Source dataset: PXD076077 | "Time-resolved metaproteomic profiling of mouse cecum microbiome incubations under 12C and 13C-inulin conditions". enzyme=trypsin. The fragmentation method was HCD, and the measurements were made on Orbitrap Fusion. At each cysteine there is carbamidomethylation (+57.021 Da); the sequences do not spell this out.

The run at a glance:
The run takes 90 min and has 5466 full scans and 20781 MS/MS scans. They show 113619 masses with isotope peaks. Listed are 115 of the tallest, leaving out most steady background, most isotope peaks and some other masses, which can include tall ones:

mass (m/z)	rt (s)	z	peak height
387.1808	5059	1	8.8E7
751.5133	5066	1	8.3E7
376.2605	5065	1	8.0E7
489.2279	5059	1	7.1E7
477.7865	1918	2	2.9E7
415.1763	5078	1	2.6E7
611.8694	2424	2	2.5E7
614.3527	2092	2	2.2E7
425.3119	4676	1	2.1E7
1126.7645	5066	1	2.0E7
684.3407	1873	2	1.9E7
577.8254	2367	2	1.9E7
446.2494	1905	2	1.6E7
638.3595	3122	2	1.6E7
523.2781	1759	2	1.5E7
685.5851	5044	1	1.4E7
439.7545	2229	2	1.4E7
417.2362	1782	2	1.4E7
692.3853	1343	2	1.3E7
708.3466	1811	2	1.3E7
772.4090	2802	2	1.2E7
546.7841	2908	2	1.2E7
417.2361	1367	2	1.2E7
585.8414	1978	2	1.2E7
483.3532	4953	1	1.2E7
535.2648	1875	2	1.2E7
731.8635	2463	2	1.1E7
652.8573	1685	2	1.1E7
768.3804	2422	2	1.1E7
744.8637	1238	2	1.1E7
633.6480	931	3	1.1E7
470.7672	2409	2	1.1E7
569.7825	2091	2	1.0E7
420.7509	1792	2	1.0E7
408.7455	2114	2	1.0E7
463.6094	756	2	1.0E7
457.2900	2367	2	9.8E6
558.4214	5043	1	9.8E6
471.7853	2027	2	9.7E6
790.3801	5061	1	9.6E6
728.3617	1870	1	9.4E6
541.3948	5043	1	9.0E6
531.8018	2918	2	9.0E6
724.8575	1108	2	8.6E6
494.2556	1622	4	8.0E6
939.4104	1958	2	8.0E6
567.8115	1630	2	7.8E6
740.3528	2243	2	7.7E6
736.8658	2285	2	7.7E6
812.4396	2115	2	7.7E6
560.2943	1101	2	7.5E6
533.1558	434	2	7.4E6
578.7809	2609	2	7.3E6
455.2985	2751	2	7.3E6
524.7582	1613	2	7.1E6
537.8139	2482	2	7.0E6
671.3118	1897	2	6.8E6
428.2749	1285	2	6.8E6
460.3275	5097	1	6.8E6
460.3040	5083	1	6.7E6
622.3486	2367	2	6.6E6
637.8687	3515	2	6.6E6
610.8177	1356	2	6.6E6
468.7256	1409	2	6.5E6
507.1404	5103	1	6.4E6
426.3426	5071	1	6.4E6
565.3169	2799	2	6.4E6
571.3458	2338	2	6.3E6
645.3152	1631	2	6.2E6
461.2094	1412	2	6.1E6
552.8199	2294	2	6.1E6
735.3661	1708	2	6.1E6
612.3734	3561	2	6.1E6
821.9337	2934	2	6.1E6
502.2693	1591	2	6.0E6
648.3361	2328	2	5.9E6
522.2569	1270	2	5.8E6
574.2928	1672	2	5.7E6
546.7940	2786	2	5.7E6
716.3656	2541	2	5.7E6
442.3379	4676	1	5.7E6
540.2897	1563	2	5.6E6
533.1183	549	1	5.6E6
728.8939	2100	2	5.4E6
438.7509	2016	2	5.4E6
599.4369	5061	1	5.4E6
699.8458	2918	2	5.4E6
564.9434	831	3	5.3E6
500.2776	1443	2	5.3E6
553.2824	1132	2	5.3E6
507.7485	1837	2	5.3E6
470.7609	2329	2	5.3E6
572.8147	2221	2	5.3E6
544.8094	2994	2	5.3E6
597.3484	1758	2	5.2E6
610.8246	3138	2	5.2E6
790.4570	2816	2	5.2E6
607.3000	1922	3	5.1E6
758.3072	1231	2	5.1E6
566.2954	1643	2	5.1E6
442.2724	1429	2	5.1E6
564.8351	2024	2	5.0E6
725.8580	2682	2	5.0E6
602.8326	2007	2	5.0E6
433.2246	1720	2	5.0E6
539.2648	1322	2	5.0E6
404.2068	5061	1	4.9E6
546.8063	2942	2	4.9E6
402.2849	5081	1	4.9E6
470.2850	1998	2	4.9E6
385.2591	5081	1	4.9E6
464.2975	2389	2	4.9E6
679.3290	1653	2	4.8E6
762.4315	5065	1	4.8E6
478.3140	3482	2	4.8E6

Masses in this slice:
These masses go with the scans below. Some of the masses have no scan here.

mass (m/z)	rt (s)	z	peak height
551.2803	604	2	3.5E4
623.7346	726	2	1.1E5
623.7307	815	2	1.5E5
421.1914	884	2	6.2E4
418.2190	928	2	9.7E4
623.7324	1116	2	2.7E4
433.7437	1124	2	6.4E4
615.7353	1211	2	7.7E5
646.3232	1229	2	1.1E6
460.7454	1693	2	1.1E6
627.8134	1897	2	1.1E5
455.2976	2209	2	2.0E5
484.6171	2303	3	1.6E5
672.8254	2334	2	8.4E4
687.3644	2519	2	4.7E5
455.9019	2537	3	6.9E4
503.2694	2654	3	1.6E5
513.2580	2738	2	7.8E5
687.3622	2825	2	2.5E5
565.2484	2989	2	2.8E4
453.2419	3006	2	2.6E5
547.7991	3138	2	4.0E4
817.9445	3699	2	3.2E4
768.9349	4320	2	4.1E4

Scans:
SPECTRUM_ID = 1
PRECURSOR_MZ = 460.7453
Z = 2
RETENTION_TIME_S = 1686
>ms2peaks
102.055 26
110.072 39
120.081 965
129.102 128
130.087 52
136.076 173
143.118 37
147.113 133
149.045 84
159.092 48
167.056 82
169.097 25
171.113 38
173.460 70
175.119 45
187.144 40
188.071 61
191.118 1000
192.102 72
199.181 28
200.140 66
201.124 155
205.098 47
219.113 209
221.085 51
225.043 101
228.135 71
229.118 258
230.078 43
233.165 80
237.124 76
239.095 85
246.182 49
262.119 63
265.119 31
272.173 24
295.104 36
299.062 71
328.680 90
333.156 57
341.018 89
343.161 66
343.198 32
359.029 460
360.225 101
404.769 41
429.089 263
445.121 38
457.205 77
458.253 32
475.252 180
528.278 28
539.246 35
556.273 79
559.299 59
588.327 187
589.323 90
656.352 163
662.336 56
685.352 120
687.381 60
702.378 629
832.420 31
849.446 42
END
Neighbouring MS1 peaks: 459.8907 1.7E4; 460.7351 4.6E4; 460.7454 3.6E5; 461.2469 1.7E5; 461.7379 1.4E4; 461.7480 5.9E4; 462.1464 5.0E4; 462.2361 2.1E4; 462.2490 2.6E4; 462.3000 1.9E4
Identified fragments: none made
Rank 1: unidentified

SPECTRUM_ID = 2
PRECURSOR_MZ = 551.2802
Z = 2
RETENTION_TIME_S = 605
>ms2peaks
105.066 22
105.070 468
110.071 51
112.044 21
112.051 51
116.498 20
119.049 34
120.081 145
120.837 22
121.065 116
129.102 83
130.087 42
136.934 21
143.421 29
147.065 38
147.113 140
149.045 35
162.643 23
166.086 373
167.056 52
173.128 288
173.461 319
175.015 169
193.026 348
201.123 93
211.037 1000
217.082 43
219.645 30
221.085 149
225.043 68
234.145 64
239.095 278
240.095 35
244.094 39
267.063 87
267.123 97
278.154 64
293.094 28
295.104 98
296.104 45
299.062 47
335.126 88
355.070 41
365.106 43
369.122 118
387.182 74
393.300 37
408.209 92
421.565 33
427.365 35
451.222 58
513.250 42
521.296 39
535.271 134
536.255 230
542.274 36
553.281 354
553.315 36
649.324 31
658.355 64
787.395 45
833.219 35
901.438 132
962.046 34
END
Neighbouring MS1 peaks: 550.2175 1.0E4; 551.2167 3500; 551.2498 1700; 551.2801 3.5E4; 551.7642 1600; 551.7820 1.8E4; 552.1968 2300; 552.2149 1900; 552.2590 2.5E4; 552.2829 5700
Identified fragments:
ion	m/z
y1 +K	147.113
y2 +S	234.145
y4 +SS	408.209
y5 +L	521.296
y6 +H	658.355
y7 +E	787.395
y8 +N	901.438
y8(2+)	451.222
b2 +SL	201.123
y1-H2O	129.102
y1-NH3	130.087
a2	173.128
precursor-H2O(2+)	542.274
immonium H	110.071
Rank 1: SLNEHLSSSK
Reliability: 99%

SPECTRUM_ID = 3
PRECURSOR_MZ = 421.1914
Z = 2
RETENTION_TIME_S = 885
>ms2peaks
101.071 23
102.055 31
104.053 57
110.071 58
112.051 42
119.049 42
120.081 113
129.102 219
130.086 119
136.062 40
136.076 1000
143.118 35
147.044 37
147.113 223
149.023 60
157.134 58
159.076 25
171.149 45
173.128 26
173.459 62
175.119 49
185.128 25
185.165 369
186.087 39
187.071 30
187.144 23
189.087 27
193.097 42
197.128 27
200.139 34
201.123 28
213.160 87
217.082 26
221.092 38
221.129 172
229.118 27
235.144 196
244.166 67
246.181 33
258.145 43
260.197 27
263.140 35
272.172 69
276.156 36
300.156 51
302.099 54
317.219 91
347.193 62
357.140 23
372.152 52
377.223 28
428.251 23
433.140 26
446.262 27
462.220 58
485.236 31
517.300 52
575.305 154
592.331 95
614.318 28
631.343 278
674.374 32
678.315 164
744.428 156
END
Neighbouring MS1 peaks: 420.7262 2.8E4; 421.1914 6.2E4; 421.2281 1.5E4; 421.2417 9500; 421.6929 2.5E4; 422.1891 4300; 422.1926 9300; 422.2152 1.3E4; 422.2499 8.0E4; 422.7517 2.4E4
Identified fragments:
ion	m/z
y1 +K	147.113
y2 +V	246.181
y3 +M	377.223
y6 +GED	678.315
b2 +YG	221.092
y1-H2O	129.102
y1-NH3	130.086
a2	193.097
int(GED)	302.099
int(GEDM)	433.140
immonium E	102.055
immonium M	104.053
immonium Y	136.076
Rank 1: YGEDMVK
Reliability: 70%

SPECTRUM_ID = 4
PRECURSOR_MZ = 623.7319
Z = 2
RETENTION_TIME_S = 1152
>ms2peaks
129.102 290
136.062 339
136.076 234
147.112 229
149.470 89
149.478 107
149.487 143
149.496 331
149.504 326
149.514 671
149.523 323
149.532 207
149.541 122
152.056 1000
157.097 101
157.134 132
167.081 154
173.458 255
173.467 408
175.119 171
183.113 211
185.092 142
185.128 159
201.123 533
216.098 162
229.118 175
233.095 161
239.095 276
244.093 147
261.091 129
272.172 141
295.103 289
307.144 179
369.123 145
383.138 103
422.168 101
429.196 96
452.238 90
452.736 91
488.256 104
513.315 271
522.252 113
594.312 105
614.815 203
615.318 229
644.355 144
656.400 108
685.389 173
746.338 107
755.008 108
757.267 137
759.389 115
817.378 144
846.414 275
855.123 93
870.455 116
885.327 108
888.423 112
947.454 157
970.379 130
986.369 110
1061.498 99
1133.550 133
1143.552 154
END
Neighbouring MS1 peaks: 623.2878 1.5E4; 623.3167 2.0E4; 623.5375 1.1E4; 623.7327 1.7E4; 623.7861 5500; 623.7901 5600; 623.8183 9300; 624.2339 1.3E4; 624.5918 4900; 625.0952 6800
Identified fragments:
ion	m/z
y1 +K	147.112
y2 +C	307.144
y3 +D	422.168
y6 +GMM(ox)	757.267
y8 +GA	885.327
y9 +T	986.369
b2 +EM	261.091
y1-H2O	129.102
a2	233.095
Rank 1: EMTGAGMM(ox)DCK
Reliability: 50%
Alternative assignments: EMTGAGM(ox)MDCK (confidence 40%)

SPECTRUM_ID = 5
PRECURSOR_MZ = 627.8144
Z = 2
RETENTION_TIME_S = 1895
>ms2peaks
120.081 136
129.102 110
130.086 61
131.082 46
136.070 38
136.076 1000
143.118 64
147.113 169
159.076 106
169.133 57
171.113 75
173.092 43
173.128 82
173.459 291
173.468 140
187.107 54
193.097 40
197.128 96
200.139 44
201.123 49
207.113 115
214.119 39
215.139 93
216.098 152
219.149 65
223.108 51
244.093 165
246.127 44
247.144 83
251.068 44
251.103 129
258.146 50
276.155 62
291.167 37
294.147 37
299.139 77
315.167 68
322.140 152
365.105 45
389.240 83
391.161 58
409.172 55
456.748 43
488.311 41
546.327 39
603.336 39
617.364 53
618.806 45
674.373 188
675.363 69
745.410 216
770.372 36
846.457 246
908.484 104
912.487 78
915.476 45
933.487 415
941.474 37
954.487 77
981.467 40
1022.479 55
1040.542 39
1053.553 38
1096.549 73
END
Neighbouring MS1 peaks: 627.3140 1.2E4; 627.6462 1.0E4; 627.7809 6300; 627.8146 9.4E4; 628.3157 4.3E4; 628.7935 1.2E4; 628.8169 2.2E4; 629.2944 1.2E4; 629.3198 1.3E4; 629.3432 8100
Identified fragments:
ion	m/z
y1 +K	147.113
y2 +E	276.155
y3 +L	389.240
y4 +V	488.311
y5 +D	603.336
y6 +A	674.373
y7 +A	745.410
y8 +T	846.457
y9 +S	933.487
y10 +Y	1096.549
b2 +TG	159.076
b3 +Y	322.140
b4 +S	409.172
y1-H2O	129.102
y1-NH3	130.086
y2-H2O	258.146
y9-H2O	915.476
b4-H2O	391.161
a2	131.082
a3	294.147
precursor-H2O(2+)	618.806
int(TA)	173.092
int(YS-CO)	223.108
int(YS)	251.103
immonium Y	136.076
Rank 1: TGYSTAADVLEK
Reliability: 99%

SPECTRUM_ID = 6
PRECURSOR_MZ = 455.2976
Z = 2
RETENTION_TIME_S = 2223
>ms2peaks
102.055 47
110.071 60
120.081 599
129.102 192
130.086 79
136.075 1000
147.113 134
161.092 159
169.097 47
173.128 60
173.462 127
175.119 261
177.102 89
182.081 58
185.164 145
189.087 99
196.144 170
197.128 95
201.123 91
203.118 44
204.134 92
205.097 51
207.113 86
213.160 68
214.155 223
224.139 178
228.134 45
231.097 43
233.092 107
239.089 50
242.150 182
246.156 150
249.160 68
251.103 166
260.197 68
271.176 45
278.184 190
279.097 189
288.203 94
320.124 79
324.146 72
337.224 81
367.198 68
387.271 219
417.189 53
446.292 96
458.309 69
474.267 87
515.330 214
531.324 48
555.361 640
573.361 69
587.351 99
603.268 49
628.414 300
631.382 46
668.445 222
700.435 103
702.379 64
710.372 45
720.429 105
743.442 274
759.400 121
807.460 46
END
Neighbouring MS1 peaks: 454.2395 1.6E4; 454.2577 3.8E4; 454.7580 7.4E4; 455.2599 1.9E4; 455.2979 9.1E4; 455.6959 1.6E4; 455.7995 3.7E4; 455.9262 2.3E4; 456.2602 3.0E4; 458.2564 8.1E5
Identified fragments:
ion	m/z
y1 +R	175.119
y3 +LV	387.271
y4 +A	458.309
y5 +P	555.361
y5(2+)	278.184
y6 +L	668.445
b2 +QL	242.150
b2-H2O	224.139
b3-H2O	337.224
a2	214.155
precursor-H2O(2+)	446.292
Rank 1: QLLPALVR
Reliability: 65%
Alternative assignments: QILAPVIR (confidence 10%)

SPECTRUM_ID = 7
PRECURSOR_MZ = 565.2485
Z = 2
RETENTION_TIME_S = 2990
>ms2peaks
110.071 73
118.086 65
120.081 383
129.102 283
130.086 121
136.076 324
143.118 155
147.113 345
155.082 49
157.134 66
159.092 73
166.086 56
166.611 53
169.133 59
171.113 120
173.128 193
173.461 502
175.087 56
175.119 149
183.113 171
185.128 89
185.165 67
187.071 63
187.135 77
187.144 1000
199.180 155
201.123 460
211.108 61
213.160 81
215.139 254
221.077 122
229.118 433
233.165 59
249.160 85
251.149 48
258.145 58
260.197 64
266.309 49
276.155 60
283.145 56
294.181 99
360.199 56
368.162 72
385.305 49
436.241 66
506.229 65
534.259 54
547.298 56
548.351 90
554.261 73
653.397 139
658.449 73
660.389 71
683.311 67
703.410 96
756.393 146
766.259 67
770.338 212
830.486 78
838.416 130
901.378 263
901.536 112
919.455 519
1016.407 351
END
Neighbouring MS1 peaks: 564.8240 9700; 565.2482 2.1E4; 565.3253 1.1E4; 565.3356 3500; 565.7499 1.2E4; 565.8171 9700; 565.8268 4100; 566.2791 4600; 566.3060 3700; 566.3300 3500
Identified fragments:
ion	m/z
y1 +K	147.113
y2 +E	276.155
y4 +FM	554.261
y5 +E	683.311
y6 +S	770.338
y7 +M	901.378
y8 +D	1016.407
b2 +ID	229.118
y1-H2O	129.102
y1-NH3	130.086
y2-H2O	258.145
b2-H2O	211.108
a2	201.123
immonium F	120.081
Rank 1: IDMSEFMEK
Reliability: 95%

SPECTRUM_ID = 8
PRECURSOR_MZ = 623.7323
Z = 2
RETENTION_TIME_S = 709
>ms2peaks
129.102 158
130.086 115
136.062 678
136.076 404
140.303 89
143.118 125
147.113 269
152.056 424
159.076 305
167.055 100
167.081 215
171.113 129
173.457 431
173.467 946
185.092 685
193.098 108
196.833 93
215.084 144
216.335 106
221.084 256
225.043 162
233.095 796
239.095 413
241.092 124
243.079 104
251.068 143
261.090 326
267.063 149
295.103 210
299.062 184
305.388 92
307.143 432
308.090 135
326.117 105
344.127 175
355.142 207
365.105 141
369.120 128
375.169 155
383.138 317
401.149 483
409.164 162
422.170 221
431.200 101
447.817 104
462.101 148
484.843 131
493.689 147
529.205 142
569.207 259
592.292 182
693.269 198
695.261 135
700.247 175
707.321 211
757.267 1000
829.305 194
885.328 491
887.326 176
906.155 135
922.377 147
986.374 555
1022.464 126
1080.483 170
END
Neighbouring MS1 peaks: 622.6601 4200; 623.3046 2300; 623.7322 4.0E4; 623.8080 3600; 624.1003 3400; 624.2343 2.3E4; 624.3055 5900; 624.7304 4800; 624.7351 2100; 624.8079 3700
Identified fragments:
ion	m/z
y1 +K	147.113
y2 +C	307.143
y3 +D	422.170
y4 +M(ox)	569.207
y5 +M	700.247
y6 +G	757.267
y8 +GA	885.328
y9 +T	986.374
y9(2+)	493.689
b2 +EM	261.090
y1-H2O	129.102
y1-NH3	130.086
y6-CH4SO	693.269
y9-CH4SO	922.377
b2-H2O	243.079
b3-H2O	344.127
b4-H2O	401.149
b6-H2O	529.205
a2	233.095
Rank 1: EMTGAGMM(ox)DCK
Reliability: 98%

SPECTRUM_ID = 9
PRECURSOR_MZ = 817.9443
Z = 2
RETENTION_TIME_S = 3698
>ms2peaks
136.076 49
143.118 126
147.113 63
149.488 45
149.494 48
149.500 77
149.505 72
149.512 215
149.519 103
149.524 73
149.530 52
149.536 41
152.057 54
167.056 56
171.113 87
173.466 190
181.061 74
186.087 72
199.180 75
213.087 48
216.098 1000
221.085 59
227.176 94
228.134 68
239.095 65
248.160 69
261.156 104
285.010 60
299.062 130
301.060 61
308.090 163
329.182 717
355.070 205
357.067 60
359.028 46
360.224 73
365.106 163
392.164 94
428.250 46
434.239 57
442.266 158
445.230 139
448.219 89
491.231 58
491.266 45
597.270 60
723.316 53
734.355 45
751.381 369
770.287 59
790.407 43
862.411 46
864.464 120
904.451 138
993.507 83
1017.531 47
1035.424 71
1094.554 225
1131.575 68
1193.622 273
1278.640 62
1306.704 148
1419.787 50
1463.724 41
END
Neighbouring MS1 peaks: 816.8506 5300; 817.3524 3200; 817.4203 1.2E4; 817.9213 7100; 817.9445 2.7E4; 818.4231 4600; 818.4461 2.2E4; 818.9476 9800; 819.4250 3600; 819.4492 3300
Identified fragments:
ion	m/z
y1 +K	147.113
y2 +N	261.156
y3 +V	360.224
y4 +M	491.266
y6 +PY	751.381
y7 +L	864.464
y8 +E	993.507
y9 +T	1094.554
y10 +V	1193.622
y11 +I	1306.704
y12 +I	1419.787
b2 +SQ	216.098
b3 +I	329.182
b4 +I	442.266
y6-NH3	734.355
int(II-CO)	199.180
int(II)	227.176
int(PYM)	392.164
int(PYMV)	491.231
immonium Y	136.076
Rank 1: SQIIVTELPYMVNK
Reliability: 99%

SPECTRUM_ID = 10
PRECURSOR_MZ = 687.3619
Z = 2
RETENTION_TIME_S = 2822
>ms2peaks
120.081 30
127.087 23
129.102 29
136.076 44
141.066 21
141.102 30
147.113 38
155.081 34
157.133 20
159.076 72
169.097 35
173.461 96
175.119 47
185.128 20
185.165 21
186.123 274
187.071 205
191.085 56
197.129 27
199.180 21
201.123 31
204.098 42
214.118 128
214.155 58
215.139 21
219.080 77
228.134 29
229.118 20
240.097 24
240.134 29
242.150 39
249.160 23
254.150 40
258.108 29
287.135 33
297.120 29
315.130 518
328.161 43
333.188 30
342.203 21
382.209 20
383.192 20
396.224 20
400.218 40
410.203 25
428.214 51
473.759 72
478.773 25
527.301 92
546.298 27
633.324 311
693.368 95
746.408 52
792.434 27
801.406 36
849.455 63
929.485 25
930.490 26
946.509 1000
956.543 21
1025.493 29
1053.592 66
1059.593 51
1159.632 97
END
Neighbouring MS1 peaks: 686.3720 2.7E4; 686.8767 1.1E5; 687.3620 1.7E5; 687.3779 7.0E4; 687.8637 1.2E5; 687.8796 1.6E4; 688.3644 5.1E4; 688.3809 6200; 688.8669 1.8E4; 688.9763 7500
Identified fragments:
ion	m/z
y1 +R	175.119
y3 +SA	333.188
y5 +NV	546.298
y6 +F	693.368
y7 +V	792.434
y8 +G	849.455
y9 +P	946.509
y9(2+)	473.759
y10 +L	1059.593
b2 +GE	187.071
b3 +Q	315.130
b4 +L	428.214
y9-NH3	929.485
b3-H2O	297.120
b4-H2O	410.203
a2	159.076
a3	287.135
a4	400.218
int(PG-CO)	127.087
int(PG)	155.081
int(NV-CO)	186.123
int(NV)	214.118
int(QL-CO)	214.155
int(EQ-H2O)	240.097
int(QL)	242.150
int(PGV)	254.150
int(EQ)	258.108
int(QLPG)	396.224
immonium F	120.081
y9-NH3 13C	930.490
Rank 1: GEQLPGVFNVSAR
Reliability: 99%

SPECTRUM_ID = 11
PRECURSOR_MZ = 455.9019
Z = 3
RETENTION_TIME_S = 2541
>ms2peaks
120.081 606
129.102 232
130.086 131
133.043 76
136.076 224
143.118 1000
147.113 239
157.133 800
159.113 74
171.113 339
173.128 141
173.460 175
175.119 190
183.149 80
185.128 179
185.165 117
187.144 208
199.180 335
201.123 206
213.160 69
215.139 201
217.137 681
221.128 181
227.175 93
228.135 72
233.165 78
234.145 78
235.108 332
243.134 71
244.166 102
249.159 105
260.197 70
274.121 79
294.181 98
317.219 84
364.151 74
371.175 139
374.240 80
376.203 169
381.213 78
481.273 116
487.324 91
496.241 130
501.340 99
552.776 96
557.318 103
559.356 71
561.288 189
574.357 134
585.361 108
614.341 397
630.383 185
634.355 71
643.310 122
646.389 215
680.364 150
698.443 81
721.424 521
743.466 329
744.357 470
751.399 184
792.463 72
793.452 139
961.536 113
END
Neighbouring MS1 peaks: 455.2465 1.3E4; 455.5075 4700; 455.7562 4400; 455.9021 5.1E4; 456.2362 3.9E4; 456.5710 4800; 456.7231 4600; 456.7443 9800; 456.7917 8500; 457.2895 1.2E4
Identified fragments:
ion	m/z
y1 +R	175.119
y4 +PVW	557.318
y5 +G	614.341
y6 +H	751.399
y6(2+)	376.203
y8 +PL	961.536
y8(2+)	481.273
y9(2+) +C	561.288
y9-NH3(2+)	552.776
a2	217.137
immonium C(cam)	133.043
Rank 1: MICPLHGPVWR
Reliability: 99%

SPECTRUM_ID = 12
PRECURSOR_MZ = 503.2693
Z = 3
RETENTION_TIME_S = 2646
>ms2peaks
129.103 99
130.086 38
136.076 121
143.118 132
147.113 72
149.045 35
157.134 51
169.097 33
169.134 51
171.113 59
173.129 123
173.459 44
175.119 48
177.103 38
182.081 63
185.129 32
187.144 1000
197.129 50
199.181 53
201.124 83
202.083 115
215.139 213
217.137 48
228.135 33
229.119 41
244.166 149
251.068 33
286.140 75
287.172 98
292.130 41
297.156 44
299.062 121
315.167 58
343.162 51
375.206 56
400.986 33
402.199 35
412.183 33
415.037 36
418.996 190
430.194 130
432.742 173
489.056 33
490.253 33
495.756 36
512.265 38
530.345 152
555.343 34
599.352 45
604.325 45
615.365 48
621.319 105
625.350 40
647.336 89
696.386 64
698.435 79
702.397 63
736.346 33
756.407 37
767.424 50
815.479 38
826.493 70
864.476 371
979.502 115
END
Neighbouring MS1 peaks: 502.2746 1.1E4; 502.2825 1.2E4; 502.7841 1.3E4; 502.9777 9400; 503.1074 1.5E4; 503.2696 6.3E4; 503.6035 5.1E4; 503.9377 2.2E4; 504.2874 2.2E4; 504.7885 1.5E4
Identified fragments:
ion	m/z
y1 +K	147.113
y2 +P	244.166
y3 +M	375.206
y4 +H	512.265
y5 +L	625.350
y6 +A	696.386
y7 +A	767.424
y8 +P	864.476
y8(2+)	432.742
y9 +D	979.502
y9(2+)	490.253
y13(2+)	647.336
b2 +TL	215.139
y1-H2O	129.103
y1-NH3	130.086
b2-H2O	197.129
a2	187.144
int(GL-CO)	143.118
int(AL-CO)	157.134
int(PA)	169.097
int(GL)	171.113
int(LS-CO)	173.129
int(AL)	185.129
int(LS)	201.124
int(SGG)	202.083
int(GGL)	228.135
int(LD)	229.119
int(GLD)	286.140
int(LSGG)	315.167
int(GGLD)	343.162
int(PAALHM)	621.319
Rank 1: TLSGGLDPAALHMPK
Reliability: 99%

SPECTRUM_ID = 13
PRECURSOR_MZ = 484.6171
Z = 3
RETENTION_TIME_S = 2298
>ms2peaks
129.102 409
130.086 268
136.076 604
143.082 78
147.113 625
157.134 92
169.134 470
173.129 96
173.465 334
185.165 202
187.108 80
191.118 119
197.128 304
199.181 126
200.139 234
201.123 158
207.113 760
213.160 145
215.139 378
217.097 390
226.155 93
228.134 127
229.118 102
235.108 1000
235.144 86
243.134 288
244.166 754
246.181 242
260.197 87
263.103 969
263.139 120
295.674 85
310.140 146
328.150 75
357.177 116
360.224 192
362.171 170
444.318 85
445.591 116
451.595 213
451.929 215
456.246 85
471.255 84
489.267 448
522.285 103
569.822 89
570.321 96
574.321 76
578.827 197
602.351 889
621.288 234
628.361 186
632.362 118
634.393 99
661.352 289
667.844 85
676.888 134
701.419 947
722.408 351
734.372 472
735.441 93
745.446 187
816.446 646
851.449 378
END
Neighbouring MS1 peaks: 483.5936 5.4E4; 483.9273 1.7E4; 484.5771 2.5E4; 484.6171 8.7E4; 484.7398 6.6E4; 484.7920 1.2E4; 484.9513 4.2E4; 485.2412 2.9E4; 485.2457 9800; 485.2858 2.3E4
Identified fragments:
ion	m/z
y1 +K	147.113
y2 +V	246.181
y6	634.393
y7 +T	735.441
y10(2+) +NGH	522.285
y11(2+) +L	578.827
y12(2+) +V	628.361
y13(2+) +P	676.888
y13(3+)	451.595
b2 +VP	197.128
y1-H2O	129.102
y1-NH3	130.086
y11-H2O(2+)	569.822
a2	169.134
y13(3+) 13C	451.929
y11-H2O(2+) 13C	570.321
Rank 1: VPVLNGHTAAVFVK
Reliability: 99%

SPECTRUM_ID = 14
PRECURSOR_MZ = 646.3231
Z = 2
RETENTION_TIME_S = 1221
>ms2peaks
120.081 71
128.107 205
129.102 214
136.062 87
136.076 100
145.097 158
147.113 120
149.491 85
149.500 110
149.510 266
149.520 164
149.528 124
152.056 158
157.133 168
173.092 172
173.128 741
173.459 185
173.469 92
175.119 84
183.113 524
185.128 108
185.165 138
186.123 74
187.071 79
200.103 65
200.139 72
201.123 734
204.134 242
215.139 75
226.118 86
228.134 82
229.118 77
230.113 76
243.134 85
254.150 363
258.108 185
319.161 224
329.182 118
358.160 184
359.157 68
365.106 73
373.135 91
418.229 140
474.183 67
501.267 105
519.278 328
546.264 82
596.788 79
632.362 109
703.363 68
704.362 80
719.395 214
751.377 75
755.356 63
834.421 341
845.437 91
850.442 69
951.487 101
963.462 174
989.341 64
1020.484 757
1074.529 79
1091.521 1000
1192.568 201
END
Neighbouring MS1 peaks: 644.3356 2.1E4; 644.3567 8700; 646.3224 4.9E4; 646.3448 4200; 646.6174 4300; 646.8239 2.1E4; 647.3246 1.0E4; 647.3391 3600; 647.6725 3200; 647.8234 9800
Identified fragments:
ion	m/z
y1 +K	147.113
y2 +G	204.134
y3 +D	319.161
y4 +V	418.229
y5 +T	519.278
y6 +I	632.362
y7 +S	719.395
y8 +D	834.421
y9 +E	963.462
y10 +G	1020.484
y11 +A	1091.521
y11(2+)	546.264
y12 +T	1192.568
y12(2+)	596.788
b2 +VT	201.123
b4 +AG	329.182
y1-H2O	129.102
y2-H2O	186.123
y5-H2O	501.267
b2-H2O	183.113
b3-H2O	254.150
b8-H2O	755.356
a2	173.128
int(TA-CO)	145.097
int(TA)	173.092
int(GE)	187.071
int(IT)	215.139
int(TAG)	230.113
int(AGE)	258.108
int(TAGE)	359.157
int(AGED)	373.135
Rank 1: VTAGEDSITVDGK
Reliability: 99%

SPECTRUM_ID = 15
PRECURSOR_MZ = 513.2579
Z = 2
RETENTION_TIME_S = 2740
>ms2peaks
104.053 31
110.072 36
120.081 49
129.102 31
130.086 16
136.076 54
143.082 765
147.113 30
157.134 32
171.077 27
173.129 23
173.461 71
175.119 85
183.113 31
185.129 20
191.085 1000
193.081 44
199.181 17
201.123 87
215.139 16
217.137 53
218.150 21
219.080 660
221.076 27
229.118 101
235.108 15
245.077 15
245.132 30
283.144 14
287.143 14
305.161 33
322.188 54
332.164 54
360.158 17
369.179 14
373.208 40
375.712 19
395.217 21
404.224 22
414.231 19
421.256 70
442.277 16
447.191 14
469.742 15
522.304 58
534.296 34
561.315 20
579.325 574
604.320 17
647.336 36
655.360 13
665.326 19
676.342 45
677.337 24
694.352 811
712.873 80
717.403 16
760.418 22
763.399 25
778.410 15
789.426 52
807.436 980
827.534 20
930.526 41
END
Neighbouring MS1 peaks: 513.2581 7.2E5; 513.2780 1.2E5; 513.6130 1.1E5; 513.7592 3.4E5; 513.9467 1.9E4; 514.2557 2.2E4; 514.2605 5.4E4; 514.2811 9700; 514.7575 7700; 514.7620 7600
Identified fragments:
ion	m/z
y1 +R	175.119
y2 +F	322.188
y3 +V	421.256
y4 +T	522.304
y5 +G	579.325
y6 +D	694.352
y7 +L	807.436
y7(2+)	404.224
b2 +AM(ox)	219.080
b3 +L	332.164
b4 +D	447.191
y2-NH3	305.161
y5-H2O	561.315
y6-H2O	676.342
y7-H2O	789.426
y7-H2O(2+)	395.217
a2	191.085
int(TV-CO)	173.129
int(TV-H2O)	183.113
int(TV)	201.123
int(LD)	229.118
immonium M	104.053
immonium F	120.081
Rank 1: AM(ox)LDGTVFR
Reliability: 90%

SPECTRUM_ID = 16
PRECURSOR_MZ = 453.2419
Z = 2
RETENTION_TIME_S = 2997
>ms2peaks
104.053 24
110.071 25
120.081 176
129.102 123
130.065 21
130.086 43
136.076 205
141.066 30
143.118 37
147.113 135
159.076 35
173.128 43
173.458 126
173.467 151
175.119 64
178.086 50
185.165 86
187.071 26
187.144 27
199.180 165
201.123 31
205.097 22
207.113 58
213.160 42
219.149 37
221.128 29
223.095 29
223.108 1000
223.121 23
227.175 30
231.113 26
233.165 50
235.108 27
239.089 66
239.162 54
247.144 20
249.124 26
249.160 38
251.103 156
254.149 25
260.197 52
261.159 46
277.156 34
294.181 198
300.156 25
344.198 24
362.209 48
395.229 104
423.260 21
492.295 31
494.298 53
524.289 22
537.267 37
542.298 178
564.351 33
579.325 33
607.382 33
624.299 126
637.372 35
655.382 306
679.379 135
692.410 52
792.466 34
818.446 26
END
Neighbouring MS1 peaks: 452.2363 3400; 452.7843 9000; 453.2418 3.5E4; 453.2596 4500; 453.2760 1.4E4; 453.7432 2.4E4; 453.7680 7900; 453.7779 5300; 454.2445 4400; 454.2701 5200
Identified fragments:
ion	m/z
y1 +K	147.113
y2 +F	294.181
y3 +T	395.229
y4 +F	542.298
y5 +L	655.382
y6 +Y	818.446
b2 +SY	251.103
y1-H2O	129.102
y1-NH3	130.086
y2-NH3	277.156
y4-H2O	524.289
y5-H2O	637.372
a2	223.108
int(FT-CO)	221.128
int(FT-H2O)	231.113
int(LF-CO)	233.165
int(FT)	249.124
int(LF)	261.159
int(LFT-H2O)	344.198
int(LFT)	362.209
immonium F	120.081
immonium Y	136.076
Rank 1: SYLFTFK
Reliability: 99%

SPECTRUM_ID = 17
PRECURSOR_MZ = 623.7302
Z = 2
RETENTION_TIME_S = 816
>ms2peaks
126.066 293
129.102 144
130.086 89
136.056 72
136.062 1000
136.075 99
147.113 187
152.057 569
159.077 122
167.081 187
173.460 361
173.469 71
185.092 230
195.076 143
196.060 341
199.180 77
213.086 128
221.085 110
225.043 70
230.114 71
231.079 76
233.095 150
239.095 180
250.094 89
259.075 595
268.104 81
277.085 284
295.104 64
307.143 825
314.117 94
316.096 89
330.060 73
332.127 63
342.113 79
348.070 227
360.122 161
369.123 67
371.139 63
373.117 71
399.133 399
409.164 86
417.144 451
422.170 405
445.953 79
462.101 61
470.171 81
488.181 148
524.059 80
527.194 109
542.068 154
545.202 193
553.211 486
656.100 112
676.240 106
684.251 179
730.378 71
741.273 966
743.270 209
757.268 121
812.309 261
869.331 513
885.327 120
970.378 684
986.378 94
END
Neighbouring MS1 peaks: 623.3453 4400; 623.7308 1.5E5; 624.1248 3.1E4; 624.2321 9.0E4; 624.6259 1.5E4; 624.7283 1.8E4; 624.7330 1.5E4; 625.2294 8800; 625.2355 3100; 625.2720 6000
Same precursor as scan 8, but 2 min later. A modification may sit on another residue here, which would move the fragments between the two sites. Shared peaks include scan 8's y1, y2 and y3.
Identified fragments:
ion	m/z
y1 +K	147.113
y2 +C	307.143
y3 +D	422.170
y4 +M	553.211
y5 +M	684.251
y6 +G	741.273
y6(2+)	371.139
y7 +A	812.309
y8 +G	869.331
y9 +T	970.378
b2 +EM(ox)	277.085
y1-H2O	129.102
y1-NH3	130.086
b2-CH4SO	213.086
b2-H2O	259.075
b3-H2O	360.122
b4-H2O	417.144
b5-H2O	488.181
b6-H2O	545.202
b7-H2O	676.240
int(TG)	159.077
int(TGA)	230.114
Rank 1: EM(ox)TGAGMMDCK
Reliability: 99%

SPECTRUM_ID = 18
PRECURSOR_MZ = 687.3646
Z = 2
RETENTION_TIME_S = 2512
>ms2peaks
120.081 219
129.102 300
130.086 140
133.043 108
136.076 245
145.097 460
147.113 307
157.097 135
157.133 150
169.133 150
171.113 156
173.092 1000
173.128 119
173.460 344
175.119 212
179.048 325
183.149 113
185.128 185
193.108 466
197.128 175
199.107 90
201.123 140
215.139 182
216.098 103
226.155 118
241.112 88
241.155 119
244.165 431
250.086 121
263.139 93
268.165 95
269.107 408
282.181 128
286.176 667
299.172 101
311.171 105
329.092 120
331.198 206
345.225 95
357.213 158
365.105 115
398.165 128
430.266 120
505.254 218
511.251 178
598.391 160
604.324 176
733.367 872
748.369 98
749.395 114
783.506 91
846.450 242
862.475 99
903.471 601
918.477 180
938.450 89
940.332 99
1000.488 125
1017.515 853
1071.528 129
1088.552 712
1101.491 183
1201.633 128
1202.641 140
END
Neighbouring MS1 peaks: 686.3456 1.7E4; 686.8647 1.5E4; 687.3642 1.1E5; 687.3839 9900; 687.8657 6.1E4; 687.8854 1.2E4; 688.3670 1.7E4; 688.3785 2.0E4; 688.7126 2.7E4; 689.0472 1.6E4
Identified fragments:
ion	m/z
y1 +R	175.119
y3 +GI	345.225
y4 +C	505.254
y5 +V	604.324
y6 +E	733.367
y7 +I	846.450
y8 +G	903.471
y9 +N	1017.515
y10 +A	1088.552
y11 +L	1201.633
b2 +TA	173.092
b3 +L	286.176
b4 +A	357.213
y9-NH3	1000.488
y10-NH3	1071.528
b3-H2O	268.165
b6-NH3	511.251
a2	145.097
int(AL-CO)	157.133
int(GI)	171.113
int(AL)	185.128
int(LAN)	299.172
immonium C(cam)	133.043
y11 13C	1202.641
Rank 1: TALANGIEVCGIR
Reliability: 99%

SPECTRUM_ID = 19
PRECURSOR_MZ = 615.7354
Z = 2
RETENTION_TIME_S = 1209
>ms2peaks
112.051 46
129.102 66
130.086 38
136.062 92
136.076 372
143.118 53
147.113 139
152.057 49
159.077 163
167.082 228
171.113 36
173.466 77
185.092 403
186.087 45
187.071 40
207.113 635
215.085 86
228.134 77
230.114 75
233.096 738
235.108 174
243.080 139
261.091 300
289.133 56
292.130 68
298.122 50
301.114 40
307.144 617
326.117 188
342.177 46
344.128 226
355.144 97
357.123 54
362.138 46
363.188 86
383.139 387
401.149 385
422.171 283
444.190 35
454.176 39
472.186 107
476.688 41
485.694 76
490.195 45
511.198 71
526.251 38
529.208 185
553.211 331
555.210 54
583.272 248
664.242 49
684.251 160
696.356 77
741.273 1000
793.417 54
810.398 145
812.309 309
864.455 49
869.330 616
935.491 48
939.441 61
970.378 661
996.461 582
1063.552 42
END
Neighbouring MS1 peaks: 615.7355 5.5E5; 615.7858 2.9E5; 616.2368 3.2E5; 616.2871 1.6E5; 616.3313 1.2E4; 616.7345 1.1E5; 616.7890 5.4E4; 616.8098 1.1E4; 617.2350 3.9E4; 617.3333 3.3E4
Against scan 17, this peptide measures about 15.99 Da lighter. Shared peaks include scan 17's y2, y3, y4, y5, y6, y7, y8 and y9. Shifted by that mass: that scan's b2 to 261.091.
Identified fragments:
ion	m/z
y1 +K	147.113
y2 +C	307.144
y3 +D	422.171
y4 +M	553.211
y5 +M	684.251
y6 +G	741.273
y7 +A	812.309
y8 +G	869.330
y9 +T	970.378
y9(2+)	485.694
b2 +EM	261.091
b3 +T	362.138
b5 +GA	490.195
y1-H2O	129.102
y1-NH3	130.086
y2-H2O	289.133
y9-H2O(2+)	476.688
b2-H2O	243.080
b3-H2O	344.128
b4-H2O	401.149
b5-H2O	472.186
b6-H2O	529.208
a2	233.096
int(TG)	159.077
int(GAG)	186.087
int(TGA)	230.114
Rank 1: EMTGAGMMDCK
Reliability: 99%
Looks chimeric with: AYGENIGYSEK [z=2] - b2 235.108, b3 292.130, y3 363.188, y4 526.251, y5 583.272, y6 696.356, y7 810.398, y8 939.441, y9 996.461

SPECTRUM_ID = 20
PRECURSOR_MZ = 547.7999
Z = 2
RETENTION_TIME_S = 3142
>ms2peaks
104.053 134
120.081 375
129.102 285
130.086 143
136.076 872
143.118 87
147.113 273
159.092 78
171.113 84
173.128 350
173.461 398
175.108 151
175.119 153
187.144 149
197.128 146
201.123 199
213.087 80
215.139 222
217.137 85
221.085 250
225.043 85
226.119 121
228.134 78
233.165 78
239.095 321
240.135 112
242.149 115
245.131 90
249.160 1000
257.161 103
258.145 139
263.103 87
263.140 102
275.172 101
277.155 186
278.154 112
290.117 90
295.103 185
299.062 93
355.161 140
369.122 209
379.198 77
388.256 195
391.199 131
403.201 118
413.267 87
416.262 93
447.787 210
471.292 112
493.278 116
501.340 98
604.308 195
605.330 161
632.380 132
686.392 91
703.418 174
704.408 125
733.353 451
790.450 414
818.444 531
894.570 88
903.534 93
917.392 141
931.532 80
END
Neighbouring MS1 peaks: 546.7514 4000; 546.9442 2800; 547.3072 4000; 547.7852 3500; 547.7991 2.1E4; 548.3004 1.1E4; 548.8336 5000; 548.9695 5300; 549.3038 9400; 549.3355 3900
Identified fragments:
ion	m/z
y1 +K	147.113
y2 +M	278.154
y5 +IDV	605.330
y6 +V	704.408
y7 +N	818.444
y8 +I	931.532
b2 +YI	277.155
b3 +N	391.199
y1-H2O	129.102
y1-NH3	130.086
y6-H2O	686.392
a2	249.160
immonium M	104.053
immonium Y	136.076
Rank 1: YINVIDVMK
Reliability: 99%

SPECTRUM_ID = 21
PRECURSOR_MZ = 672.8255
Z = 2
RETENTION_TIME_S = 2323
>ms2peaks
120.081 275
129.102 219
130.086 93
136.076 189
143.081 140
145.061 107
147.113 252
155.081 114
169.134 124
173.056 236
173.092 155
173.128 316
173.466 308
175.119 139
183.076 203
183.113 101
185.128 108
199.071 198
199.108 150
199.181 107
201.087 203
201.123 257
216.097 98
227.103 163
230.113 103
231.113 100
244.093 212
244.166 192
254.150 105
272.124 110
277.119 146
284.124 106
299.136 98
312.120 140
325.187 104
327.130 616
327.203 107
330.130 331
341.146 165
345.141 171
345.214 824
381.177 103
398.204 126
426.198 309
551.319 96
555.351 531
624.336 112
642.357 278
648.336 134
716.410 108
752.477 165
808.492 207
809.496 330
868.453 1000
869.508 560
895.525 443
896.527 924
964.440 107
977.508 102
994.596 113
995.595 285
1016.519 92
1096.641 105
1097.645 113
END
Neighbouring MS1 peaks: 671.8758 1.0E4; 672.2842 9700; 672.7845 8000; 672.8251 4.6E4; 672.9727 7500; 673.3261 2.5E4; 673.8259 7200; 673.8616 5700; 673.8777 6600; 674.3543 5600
Identified fragments:
ion	m/z
y1 +R	175.119
y5	642.357
y7 +PE	868.453
b2 +EA	201.087
b3 +E	330.130
b2-H2O	183.076
b3-H2O	312.120
a2	173.092
immonium F	120.081
Rank 1: EAEFPEPEQIR
Reliability: 99%

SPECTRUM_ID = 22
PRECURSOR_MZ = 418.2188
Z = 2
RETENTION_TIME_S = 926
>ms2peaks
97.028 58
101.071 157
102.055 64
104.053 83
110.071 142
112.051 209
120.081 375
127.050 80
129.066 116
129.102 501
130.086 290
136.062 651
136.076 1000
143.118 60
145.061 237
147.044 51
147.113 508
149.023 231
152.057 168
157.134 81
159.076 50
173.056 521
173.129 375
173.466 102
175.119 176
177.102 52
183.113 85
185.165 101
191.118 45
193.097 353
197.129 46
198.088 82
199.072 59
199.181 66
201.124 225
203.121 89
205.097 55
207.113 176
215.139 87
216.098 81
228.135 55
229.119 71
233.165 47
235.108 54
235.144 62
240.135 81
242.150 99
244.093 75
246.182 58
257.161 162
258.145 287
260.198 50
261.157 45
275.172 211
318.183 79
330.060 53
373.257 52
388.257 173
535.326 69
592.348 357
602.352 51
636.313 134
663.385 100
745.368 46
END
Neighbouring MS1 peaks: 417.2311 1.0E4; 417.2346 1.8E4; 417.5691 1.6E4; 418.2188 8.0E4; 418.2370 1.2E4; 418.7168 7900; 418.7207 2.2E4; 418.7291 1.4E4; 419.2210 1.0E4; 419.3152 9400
Identified fragments:
ion	m/z
y1 +K	147.113
y2 +Q	275.172
y3 +I	388.257
y4 +F	535.326
y5 +G	592.348
y6 +A	663.385
b2 +DG	173.056
b3 +A	244.093
y1-H2O	129.102
y1-NH3	130.086
y2-H2O	257.161
y2-NH3	258.145
a2	145.061
a3	216.098
int(GFI)	318.183
immonium Q	101.071
immonium F	120.081
Rank 1: DGAGFIQK
Reliability: 99%

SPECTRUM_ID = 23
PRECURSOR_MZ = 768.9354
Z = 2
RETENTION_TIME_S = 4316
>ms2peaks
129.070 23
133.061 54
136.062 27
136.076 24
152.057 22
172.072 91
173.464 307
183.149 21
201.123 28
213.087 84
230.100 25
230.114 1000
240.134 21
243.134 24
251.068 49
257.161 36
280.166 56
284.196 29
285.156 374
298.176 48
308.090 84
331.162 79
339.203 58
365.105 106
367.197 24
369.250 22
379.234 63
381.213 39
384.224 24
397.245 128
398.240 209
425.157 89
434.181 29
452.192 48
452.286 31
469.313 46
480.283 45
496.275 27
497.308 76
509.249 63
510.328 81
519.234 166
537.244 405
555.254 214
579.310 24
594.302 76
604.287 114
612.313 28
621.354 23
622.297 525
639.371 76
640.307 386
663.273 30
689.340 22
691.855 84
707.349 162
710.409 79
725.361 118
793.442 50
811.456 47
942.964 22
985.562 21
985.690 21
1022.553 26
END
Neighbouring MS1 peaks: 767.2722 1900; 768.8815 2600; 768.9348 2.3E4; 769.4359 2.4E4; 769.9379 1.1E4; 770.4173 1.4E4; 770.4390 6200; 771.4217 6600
Identified fragments:
ion	m/z
y1 +N	133.061
y2 +P	230.114
y3 +T	331.162
b2 +NG	172.072
b3 +I	285.156
b4 +L	398.240
b5 +V	497.308
y2-NH3	213.087
y10-H2O	1022.553
b4-NH3	381.213
b5-NH3	480.283
a3	257.161
a5	469.313
int(PVT-H2O)	280.166
int(GIL)	284.196
int(PVT)	298.176
int(VPVT)	397.245
int(PVTVI)	510.328
int(PVTVIE)	639.371
Rank 1: NGILVPVTVIEATPN
Reliability: 99%

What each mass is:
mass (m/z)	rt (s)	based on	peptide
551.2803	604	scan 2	SLNEHLSSSK
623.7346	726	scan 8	EMTGAGMM(ox)DCK
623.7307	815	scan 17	EM(ox)TGAGMMDCK
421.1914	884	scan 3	YGEDMVK (uncertain)
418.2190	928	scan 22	DGAGFIQK
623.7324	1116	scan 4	EMTGAGMM(ox)DCK (site uncertain)
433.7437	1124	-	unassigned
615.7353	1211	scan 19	EMTGAGMMDCK
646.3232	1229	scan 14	VTAGEDSITVDGK
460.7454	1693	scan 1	unassigned
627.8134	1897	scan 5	TGYSTAADVLEK
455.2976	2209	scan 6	QLLPALVR (uncertain)
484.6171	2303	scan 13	VPVLNGHTAAVFVK
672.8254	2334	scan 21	EAEFPEPEQIR
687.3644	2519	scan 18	TALANGIEVCGIR
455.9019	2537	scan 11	MICPLHGPVWR
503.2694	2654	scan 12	TLSGGLDPAALHMPK
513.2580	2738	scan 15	AM(ox)LDGTVFR
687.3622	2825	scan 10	GEQLPGVFNVSAR
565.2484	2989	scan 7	IDMSEFMEK
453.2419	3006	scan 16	SYLFTFK
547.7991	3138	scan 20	YINVIDVMK
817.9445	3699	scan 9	SQIIVTELPYMVNK
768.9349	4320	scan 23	NGILVPVTVIEATPN